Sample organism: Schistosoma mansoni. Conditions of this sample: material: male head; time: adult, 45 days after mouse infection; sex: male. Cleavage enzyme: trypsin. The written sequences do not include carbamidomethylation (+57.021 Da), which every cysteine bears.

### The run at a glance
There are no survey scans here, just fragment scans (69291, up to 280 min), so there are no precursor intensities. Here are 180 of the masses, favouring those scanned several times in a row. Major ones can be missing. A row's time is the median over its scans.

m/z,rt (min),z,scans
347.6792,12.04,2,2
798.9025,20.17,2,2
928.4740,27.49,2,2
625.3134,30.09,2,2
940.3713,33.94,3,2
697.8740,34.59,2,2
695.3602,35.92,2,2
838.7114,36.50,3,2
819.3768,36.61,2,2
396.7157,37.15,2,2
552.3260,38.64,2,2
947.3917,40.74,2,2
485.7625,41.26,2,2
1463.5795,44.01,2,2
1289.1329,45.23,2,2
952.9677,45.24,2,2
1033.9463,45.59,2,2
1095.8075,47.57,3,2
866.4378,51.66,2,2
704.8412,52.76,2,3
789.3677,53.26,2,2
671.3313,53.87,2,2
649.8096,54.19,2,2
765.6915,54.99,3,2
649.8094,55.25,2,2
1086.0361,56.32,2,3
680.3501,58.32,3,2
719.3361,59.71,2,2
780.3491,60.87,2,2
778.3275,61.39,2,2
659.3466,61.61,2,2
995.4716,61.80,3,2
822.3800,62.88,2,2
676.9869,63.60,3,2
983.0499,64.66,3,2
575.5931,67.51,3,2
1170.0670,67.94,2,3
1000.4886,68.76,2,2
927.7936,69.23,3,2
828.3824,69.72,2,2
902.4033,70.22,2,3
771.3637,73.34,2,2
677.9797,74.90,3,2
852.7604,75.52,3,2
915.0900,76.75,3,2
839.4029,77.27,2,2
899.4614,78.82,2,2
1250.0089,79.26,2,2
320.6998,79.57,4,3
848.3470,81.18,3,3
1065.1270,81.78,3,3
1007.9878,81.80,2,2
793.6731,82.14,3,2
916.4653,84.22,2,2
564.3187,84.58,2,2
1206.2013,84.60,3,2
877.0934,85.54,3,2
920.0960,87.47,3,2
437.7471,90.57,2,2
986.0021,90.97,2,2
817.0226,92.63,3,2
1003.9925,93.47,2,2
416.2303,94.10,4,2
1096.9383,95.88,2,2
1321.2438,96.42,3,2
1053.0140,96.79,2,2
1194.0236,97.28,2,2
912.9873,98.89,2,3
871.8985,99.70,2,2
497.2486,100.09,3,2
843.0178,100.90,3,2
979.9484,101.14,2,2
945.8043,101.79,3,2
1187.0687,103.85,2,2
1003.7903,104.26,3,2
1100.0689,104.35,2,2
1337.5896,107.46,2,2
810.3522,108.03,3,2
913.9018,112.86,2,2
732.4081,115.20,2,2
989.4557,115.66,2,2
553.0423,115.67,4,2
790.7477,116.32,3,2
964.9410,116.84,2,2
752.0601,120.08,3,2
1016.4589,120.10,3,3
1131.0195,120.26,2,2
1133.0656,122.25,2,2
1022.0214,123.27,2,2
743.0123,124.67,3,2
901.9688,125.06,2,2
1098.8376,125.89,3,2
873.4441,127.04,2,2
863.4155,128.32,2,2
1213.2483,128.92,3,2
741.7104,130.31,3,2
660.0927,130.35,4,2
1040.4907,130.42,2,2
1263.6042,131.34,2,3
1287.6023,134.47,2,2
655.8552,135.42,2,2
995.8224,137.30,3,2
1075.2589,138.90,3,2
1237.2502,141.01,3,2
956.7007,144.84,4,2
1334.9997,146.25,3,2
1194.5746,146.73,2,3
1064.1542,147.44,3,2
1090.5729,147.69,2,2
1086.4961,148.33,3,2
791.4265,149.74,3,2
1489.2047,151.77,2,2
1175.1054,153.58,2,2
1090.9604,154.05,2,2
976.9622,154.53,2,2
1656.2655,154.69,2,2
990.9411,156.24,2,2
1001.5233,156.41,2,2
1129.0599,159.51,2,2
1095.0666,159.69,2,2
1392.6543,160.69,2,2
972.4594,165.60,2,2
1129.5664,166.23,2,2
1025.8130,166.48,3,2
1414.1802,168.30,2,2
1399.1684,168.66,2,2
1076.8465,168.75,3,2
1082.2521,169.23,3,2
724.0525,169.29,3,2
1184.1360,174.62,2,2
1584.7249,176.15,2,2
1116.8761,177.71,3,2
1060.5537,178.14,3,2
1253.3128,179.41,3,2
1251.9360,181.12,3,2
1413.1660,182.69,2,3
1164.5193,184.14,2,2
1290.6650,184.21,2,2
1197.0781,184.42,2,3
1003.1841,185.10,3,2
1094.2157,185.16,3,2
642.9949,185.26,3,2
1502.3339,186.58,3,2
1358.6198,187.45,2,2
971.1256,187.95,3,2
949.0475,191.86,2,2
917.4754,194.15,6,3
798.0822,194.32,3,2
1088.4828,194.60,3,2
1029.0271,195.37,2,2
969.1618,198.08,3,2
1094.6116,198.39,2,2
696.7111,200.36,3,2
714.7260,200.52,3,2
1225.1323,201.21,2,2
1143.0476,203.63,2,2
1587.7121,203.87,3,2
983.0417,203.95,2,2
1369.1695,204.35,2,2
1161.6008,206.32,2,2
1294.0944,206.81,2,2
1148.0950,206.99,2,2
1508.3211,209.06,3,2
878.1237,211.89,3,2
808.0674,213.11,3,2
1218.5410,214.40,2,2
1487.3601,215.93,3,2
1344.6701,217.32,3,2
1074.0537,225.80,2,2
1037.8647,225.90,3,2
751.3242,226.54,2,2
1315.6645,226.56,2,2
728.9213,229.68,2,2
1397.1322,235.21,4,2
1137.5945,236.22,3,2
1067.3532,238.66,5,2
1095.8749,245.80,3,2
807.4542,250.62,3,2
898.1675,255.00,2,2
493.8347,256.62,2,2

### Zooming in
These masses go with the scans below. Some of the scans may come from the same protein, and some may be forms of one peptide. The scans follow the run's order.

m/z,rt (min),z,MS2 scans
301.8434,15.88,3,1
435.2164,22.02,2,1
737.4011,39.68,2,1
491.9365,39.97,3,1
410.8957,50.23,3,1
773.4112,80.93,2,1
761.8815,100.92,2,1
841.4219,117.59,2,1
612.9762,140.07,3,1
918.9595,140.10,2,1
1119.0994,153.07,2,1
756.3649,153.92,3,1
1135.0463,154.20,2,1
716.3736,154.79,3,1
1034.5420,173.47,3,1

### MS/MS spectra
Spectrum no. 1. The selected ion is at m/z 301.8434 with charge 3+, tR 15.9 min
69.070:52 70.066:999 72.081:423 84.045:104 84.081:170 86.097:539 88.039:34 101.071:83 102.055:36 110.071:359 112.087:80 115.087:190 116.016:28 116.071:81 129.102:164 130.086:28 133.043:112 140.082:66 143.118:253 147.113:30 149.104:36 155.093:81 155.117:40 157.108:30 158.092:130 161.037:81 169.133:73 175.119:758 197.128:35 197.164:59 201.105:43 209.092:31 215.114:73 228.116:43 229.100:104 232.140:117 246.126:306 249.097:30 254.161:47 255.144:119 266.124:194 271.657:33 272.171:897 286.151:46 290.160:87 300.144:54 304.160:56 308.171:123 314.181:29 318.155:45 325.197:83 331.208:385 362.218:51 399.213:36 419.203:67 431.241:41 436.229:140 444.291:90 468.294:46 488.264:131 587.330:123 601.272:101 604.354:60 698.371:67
Assigned peaks:
175.119	y1 +R
272.171	y2 +P
468.294	y4 +PV
308.171	b3 +GIH
436.229	b4 +Q
157.108	y1-H2O
158.092	y1-NH3
254.161	y2-H2O
255.144	y2-NH3
290.160	b3-H2O
419.203	b4-NH3
143.118	a2
169.133	internal PV-CO
197.128	internal PV
266.124	internal HQ
70.066	P immonium
72.081	V immonium
84.045	Q-NH3 immonium
86.097	L/I immonium
101.071	Q immonium
110.071	H immonium
112.087	R-NH3 immonium
Proposed peptide: GIHQPVPR
Match confidence: confident

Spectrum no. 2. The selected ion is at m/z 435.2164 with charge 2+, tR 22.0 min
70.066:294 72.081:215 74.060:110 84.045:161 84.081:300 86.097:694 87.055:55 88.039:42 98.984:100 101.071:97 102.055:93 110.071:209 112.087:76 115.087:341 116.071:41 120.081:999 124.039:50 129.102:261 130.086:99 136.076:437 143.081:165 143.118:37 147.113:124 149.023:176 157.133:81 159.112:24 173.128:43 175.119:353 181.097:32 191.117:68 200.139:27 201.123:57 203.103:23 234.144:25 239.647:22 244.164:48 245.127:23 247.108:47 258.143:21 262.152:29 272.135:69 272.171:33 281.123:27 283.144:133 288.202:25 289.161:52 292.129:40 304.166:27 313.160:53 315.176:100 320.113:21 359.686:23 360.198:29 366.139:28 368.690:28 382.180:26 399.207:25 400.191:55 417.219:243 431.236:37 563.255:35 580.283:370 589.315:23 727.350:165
Assigned peaks:
175.119	y1 +R
289.161	y2 +N
417.219	y3 +Q
580.283	y4 +Y
727.350	y5 +F
143.081	b2 +AA
399.207	y3-H2O
400.191	y3-NH3
563.255	b5-H2O
115.087	a2
262.152	a3
292.129	internal YQ
84.045	Q-NH3 immonium
87.055	N immonium
101.071	Q immonium
112.087	R-NH3 immonium
120.081	F immonium
136.076	Y immonium
Proposed peptide: AAFYQNR
Match confidence: confident

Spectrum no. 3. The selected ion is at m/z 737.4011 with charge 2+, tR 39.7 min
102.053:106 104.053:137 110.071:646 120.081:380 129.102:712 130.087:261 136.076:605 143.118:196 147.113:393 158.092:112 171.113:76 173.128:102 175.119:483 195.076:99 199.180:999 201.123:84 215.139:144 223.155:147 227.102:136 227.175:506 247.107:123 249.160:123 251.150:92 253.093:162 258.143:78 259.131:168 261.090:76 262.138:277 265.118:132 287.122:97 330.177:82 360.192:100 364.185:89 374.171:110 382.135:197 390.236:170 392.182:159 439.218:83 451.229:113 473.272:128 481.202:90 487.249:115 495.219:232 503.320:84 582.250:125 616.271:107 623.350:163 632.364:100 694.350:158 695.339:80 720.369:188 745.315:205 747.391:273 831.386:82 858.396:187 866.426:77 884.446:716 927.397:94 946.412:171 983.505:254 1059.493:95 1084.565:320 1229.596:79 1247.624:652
Assigned peaks:
147.113	y1 +K
262.138	y2 +D
503.320	y4 +IK
632.364	y5 +E
747.391	y6 +D
884.446	y7 +H
983.505	y8 +V
1247.624	y10 +YT
227.175	b2 +II
390.236	b3 +Y
1084.565	b9
129.102	y1-H2O
130.087	y1-NH3
866.426	y7-H2O
1229.596	y10-H2O
473.272	b4-H2O
199.180	a2
173.128	internal TV-CO
201.123	internal TV
247.107	internal YT-H2O
253.093	internal HD
265.118	internal YT
364.185	internal YTV
382.135	internal HDE
481.202	internal VHDE
495.219	internal HDEI
110.071	H immonium
136.076	Y immonium
Proposed peptide: IIYTVHDEIKDK
Match confidence: confident

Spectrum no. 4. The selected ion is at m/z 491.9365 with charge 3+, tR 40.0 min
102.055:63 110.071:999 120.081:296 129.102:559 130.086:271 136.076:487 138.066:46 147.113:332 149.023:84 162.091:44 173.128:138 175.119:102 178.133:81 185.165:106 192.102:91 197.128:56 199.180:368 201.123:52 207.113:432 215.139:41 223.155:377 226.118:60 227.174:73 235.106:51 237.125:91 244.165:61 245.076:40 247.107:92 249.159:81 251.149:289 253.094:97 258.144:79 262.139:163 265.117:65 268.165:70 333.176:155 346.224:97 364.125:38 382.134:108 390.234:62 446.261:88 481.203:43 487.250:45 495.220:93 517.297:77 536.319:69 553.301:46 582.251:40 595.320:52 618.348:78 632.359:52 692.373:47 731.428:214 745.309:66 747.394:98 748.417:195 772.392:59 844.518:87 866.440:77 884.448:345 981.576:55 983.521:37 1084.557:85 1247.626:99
Same neutral mass as scan 3, in a different charge state and at about the same time. Recurring here: scan 3's b9, y1, y2, y5, y6, y7, y8 and y10.
Assigned peaks:
147.113	y1 +K
262.139	y2 +D
632.359	y5 +EIK
747.394	y6 +D
884.448	y7 +H
983.521	y8 +V
1247.626	y10 +YT
227.174	b2 +II
390.234	b3 +Y
1084.557	b9
129.102	y1-H2O
130.086	y1-NH3
866.440	y7-H2O
199.180	a2
364.125	internal HDE-H2O
382.134	internal HDE
481.203	internal VHDE
495.220	internal HDEI
102.055	E immonium
110.071	H immonium
136.076	Y immonium
Proposed peptide: IIYTVHDEIKDK
Match confidence: confident
Probable second peptide in the scan: HLLTALGEK, charge 2, m/z 491.29; its peaks: b2 251.149, y3 333.176, y4 446.261, y5 517.297, b5 536.319, y6 618.348, y7 731.428, y8 844.518

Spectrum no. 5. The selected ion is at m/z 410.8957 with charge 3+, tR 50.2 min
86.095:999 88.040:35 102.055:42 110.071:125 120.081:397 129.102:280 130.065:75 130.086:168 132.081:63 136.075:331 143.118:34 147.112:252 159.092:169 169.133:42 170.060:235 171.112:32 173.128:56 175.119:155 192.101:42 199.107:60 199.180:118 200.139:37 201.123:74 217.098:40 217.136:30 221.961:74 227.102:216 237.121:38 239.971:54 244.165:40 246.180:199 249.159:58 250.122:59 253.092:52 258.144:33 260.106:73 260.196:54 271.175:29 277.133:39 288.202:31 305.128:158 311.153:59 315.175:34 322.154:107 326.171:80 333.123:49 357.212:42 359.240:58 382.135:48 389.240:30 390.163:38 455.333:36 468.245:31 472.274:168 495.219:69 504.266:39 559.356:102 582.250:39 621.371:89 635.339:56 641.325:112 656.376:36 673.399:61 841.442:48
Compared with scan 3, this peptide measures about 243.12 Da lighter. The peaks in common include scan 3's y1. Moved by the same mass: that scan's y4 to 260.196 (y2 here), y5 to 389.240 (y3 here), y6 to 504.266 (y4 here), y7 to 641.325 (y5 here).
Assigned peaks:
147.112	y1 +K
260.196	y2 +I
389.240	y3 +E
504.266	y4 +D
641.325	y5 +H
841.442	y7 +TV
129.102	y1-H2O
130.086	y1-NH3
199.180	a2
382.135	internal HDE
495.219	internal HDEI
86.095	L/I immonium
88.040	D immonium
102.055	E immonium
110.071	H immonium
136.075	Y immonium
Proposed peptide: IIYTVHDEIK
Match confidence: confident

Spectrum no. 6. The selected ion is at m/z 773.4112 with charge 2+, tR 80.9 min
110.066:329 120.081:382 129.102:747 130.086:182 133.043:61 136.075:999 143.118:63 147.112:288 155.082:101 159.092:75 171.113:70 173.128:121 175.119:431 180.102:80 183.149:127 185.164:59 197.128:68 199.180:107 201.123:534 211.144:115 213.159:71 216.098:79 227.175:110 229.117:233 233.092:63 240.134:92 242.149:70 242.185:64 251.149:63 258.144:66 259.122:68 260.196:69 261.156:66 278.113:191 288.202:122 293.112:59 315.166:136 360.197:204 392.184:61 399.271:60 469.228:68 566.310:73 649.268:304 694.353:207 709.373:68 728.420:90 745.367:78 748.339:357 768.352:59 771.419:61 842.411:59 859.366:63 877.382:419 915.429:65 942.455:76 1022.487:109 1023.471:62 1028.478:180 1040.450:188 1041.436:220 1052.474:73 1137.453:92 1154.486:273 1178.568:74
Assigned peaks:
147.112	y1 +K
260.196	y2 +I
728.420	y6
242.185	b2 +LK
129.102	y1-H2O
130.086	y1-NH3
Proposed peptide: LKM(+15.99)NDLSPEELIK
Match confidence: fairly confident
Probable second peptide in the scan: DLYNYEVCEGQR, charge 2, m/z 773.34; its peaks: y1 175.119, b2 229.117, y3 360.197, b3 392.184, y5 649.268, y6 748.339, y7 877.382, y8 1040.450, y9 1154.486

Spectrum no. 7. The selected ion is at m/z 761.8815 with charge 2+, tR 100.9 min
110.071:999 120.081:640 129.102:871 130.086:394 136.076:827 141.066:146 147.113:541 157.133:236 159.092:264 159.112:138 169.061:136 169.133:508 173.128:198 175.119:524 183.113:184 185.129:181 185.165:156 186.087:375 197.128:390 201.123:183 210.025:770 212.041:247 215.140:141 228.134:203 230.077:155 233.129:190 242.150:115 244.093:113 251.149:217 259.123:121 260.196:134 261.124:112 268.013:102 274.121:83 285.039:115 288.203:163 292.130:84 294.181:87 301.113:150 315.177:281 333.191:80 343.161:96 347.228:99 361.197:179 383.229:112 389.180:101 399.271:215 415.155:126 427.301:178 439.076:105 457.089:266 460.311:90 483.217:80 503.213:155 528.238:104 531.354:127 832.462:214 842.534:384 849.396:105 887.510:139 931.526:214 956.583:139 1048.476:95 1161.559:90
Assigned peaks:
147.113	y1 +K
260.196	y2 +L
186.087	b2 +NA
301.113	b3 +D
415.155	b4 +N
528.238	b5 +I
129.102	y1-H2O
130.086	y1-NH3
931.526	y8-CH4SO
169.061	b2-NH3
120.081	F immonium
Proposed peptide: NADNIVFM(+15.99)DQVLK
Match confidence: confident

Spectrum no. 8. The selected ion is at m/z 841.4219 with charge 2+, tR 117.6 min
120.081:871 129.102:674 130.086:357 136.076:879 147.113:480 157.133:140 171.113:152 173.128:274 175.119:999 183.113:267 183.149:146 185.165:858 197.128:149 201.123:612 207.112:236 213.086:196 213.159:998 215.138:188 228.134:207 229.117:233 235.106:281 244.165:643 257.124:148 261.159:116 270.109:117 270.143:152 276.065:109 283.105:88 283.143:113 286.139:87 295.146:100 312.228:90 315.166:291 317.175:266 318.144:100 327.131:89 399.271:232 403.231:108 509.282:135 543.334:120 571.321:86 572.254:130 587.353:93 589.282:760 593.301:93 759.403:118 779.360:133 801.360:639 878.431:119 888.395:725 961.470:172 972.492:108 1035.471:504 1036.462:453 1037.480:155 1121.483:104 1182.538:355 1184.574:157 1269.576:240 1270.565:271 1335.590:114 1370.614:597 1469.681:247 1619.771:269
Assigned peaks:
175.119	y1 +R
589.282	y4 +NYH
801.360	y6 +PD
888.395	y7 +S
1035.471	y8 +F
1182.538	y9 +F
1269.576	y10 +S
1370.614	y11 +T
1469.681	y12 +V
213.159	b2 +LV
312.228	b3 +V
572.254	y4-NH3
185.165	a2
173.128	internal VT-CO
183.113	internal VT-H2O
201.123	internal VT
207.112	internal SF-CO
213.086	internal PD
235.106	internal SF
295.146	internal FF
327.131	internal PDN
120.081	F immonium
136.076	Y immonium
Proposed peptide: LVVTSFFSPDNYHR
Match confidence: confident

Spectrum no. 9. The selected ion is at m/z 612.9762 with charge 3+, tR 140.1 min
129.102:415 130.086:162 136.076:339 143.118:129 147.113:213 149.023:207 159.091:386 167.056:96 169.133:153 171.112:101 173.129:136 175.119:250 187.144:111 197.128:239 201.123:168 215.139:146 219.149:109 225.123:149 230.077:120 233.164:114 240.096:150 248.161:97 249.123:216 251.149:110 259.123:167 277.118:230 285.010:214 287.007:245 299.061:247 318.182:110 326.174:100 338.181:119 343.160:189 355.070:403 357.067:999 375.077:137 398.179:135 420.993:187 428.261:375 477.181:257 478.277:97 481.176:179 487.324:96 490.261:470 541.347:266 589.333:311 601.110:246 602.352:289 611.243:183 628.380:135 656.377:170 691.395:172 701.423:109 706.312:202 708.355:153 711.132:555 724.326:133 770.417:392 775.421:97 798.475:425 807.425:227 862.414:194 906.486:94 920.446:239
Assigned peaks:
147.113	y1 +K
248.161	y2 +T
490.261	y5 +GAN
589.333	y6 +V
775.421	y7 +W
129.102	y1-H2O
130.086	y1-NH3
159.091	W immonium
Proposed peptide: DKNFELDLSWVGANTK
Match confidence: fairly confident

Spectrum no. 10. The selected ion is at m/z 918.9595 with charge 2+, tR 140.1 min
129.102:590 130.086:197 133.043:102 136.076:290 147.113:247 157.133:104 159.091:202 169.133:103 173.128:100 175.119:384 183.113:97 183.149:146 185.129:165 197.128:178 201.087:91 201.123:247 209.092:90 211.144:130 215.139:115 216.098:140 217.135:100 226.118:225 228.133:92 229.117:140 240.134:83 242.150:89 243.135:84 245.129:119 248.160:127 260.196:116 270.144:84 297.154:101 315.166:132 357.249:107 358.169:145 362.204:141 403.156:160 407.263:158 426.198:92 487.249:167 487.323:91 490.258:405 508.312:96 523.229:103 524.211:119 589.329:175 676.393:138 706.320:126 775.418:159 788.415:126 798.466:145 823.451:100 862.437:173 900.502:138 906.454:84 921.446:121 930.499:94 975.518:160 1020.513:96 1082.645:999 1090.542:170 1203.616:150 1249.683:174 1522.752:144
Same neutral mass as scan 9, at another charge and at about the same time. The peaks in common include scan 9's y1, y2, y5, y6 and y7.
Assigned peaks:
147.113	y1 +K
248.160	y2 +T
362.204	y3 +N
490.258	y5 +GA
589.329	y6 +V
775.418	y7 +W
862.437	y8 +S
975.518	y9 +L
1090.542	y10 +D
1203.616	y11 +L
358.169	b3 +DKN
129.102	y1-H2O
130.086	y1-NH3
226.118	b2-H2O
228.133	internal VGA
159.091	W immonium
Proposed peptide: DKNFELDLSWVGANTK
Match confidence: confident

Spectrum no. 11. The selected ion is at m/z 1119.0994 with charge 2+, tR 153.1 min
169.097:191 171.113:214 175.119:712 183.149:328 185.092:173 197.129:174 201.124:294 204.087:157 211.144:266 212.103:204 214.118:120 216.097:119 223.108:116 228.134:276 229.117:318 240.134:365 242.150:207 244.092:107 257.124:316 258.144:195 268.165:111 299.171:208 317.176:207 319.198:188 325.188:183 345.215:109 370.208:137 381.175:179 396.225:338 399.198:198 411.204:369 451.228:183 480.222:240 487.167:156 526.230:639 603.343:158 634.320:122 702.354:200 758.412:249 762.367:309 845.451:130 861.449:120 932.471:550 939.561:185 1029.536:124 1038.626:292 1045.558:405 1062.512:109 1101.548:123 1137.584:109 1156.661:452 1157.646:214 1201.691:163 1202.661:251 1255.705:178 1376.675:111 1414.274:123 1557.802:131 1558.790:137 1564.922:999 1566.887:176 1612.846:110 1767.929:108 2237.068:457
Assigned peaks:
634.320	y5
861.449	y7 +VQ
1045.558	y9 +IA
1255.705	y11 +PI
257.124	b3 +AQG
370.208	b4 +L
258.144	y2-H2O
1062.512	b11-NH3
Proposed peptide: AQGLIQAEGNPIIAVQINMEK
Match confidence: fairly confident

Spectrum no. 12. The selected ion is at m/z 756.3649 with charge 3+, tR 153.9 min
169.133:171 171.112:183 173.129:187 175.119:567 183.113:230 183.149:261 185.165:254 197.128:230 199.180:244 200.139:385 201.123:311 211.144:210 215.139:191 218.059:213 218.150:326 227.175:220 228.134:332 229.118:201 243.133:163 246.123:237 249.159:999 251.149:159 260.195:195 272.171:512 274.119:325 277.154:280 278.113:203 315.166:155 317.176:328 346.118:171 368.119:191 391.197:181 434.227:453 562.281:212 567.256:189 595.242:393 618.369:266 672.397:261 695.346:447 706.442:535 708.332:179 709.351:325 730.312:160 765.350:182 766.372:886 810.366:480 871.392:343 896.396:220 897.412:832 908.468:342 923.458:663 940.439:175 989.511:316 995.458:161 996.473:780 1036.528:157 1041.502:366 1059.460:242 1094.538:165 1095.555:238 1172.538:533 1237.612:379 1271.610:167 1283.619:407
Assigned peaks:
218.150	y2 +AK
434.227	y4 +TD
562.281	y5 +Q
709.351	y6 +F
766.372	y7 +G
897.412	y8 +M
996.473	y9 +V
1095.555	y10 +V
1283.619	y12 +GM
277.154	b2 +IY
391.197	b3 +N
871.392	b7
1041.502	b9 +IG
1172.538	b10 +M
1271.610	b11 +V
200.139	y2-H2O
201.123	y2-NH3
315.166	y3-H2O
249.159	a2
368.119	internal DDH
Proposed peptide: IYNIDDHIGMVVMGFQTDAK
Match confidence: confident

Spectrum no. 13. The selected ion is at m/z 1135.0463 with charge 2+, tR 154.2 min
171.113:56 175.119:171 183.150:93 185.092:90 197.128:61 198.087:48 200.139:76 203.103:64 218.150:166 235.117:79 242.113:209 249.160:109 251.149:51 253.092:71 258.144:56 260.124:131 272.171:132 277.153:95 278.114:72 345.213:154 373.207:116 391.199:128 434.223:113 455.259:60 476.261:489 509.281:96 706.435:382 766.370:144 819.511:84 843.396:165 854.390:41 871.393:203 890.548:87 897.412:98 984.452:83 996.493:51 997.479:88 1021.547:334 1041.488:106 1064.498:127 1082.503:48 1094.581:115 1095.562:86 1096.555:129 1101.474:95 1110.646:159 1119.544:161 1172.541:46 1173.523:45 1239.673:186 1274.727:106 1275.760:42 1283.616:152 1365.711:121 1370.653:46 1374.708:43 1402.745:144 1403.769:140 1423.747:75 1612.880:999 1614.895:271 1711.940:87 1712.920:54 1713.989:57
Assigned peaks:
218.150	y2 +AK
434.223	y4 +TD
766.370	y7 +GFQ
897.412	y8 +M
996.493	y9 +V
1095.562	y10 +V
1283.616	y12 +GM
277.153	b2 +IY
391.199	b3 +N
871.393	b7
1041.488	b9 +IG
1172.541	b10 +M
1370.653	b12 +VV
200.139	y2-H2O
249.160	a2
843.396	a7
Proposed peptide: IYNIDDHIGMVVMGFQTDAK with an M+2 precursor
Match confidence: confident

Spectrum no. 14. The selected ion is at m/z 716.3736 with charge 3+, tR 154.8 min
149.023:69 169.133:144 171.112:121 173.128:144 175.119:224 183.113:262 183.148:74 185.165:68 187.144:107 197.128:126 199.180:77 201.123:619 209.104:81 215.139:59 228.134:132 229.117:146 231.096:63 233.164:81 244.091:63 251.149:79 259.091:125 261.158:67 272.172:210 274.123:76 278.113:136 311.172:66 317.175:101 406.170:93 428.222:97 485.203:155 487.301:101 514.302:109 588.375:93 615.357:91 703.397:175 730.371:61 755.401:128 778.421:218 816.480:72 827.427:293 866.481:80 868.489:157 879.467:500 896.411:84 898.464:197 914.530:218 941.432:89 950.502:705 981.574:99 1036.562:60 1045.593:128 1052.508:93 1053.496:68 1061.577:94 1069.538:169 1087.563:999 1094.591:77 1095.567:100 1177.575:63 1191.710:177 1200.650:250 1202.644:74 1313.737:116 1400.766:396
Assigned peaks:
175.119	y1 +R
487.301	y5
615.357	y6 +Q
778.421	y7 +Y
879.467	y8 +T
950.502	y9 +A
1087.563	y10 +H
1200.650	y11 +L
1313.737	y12 +L
1400.766	y13 +S
229.117	b2 +EV
201.123	a2
209.104	internal HA
251.149	internal LH
278.113	internal YN
406.170	internal YNQ
Proposed peptide: EVYNQISLLHATYQALAGR
Match confidence: fairly confident

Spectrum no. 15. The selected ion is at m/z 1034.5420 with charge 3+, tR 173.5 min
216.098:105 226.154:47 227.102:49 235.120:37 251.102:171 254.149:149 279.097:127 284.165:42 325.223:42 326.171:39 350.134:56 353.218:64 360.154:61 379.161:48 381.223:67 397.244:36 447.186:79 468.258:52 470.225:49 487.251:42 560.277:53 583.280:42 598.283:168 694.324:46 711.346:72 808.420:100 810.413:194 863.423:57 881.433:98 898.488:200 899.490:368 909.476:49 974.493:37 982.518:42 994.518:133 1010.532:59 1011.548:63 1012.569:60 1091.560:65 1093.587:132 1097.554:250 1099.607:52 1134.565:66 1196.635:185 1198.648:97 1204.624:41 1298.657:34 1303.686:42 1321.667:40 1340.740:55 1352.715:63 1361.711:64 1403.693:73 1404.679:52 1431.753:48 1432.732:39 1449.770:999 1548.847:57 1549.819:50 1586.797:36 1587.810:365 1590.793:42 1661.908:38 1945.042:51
Assigned peaks:
381.223	y3 +PHK
468.258	y4 +S
583.280	y5 +D
711.346	y6 +Q
810.413	y7 +V
909.476	y8 +V
1010.532	y9 +T
1097.554	y10 +S
1196.635	y11 +V
1352.715	y13 +GV
1449.770	y14 +P
1548.847	y15 +V
1661.908	y16 +I
1945.042	y19 +PSV
279.097	b2 +DY
350.134	b3 +A
447.186	b4 +P
560.277	b5 +L
694.324	y6-NH3
1431.753	y14-H2O
1432.732	y14-NH3
251.102	a2
235.120	internal PH
254.149	internal PGV
353.218	internal VPGV
397.244	internal PSVI
470.225	internal PGVSE
598.283	internal PGVSEQ
Proposed peptide: DYAPLPGVSEQPSVIVPGVVSTVVQDSPHK
Match confidence: confident

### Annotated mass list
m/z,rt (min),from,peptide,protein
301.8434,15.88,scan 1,GIHQPVPR,Proteasome subunit alpha type-3 (G4VHX9)
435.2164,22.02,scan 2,AAFYQNR,Putative heat shock protein 70 (Hsp70)-interacting protein (G4VMR7)
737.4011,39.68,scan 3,IIYTVHDEIKDK,Proteasome subunit alpha type-3 (G4VHX9)
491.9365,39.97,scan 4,IIYTVHDEIKDK,Proteasome subunit alpha type-3 (G4VHX9)
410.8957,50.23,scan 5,IIYTVHDEIK,Proteasome subunit alpha type-3 (G4VHX9)
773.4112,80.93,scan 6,LKM(+15.99)NDLSPEELIK,Proteasome subunit alpha type-3 (G4VHX9)
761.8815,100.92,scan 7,NADNIVFM(+15.99)DQVLK,Putative heat shock protein 70 (Hsp70)-interacting protein (G4VMR7)
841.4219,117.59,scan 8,LVVTSFFSPDNYHR,Splicing factor U2AF subunit (C4Q2F6)
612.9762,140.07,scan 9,DKNFELDLSWVGANTK,Proteasome subunit alpha type-3 (G4VHX9)
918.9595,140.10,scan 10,DKNFELDLSWVGANTK,Proteasome subunit alpha type-3 (G4VHX9)
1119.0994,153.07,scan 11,AQGLIQAEGNPIIAVQINMEK,Splicing factor U2AF subunit (C4Q2F6)
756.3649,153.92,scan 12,IYNIDDHIGMVVMGFQTDAK,Proteasome subunit alpha type-3 (G4VHX9)
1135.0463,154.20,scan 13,IYNIDDHIGMVVMGFQTDAK with an M+2 precursor,Proteasome subunit alpha type-3 (G4VHX9)
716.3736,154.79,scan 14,EVYNQISLLHATYQALAGR,Putative heat shock protein 70 (Hsp70)-interacting protein (G4VMR7)
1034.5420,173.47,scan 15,DYAPLPGVSEQPSVIVPGVVSTVVQDSPHK,Splicing factor U2AF subunit (C4Q2F6)

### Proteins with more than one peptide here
- Scans 1, 3, 4, 5, 6, 9, 10, 12 and 13: 6 peptides of Proteasome subunit alpha type-3 (G4VHX9). These scans cover residues 67-86, 179-191 and 196-229 of its 254 residues.
- Scans 2, 7 and 14: 3 peptides of Putative heat shock protein 70 (Hsp70)-interacting protein (G4VMR7). These scans cover residues 106-112, 174-186 and 397-415 of its 700 residues.
- Scans 8, 11 and 15: 3 peptides of Splicing factor U2AF subunit (C4Q2F6). These scans cover residues 218-238, 274-303 and 505-518 of its 521 residues.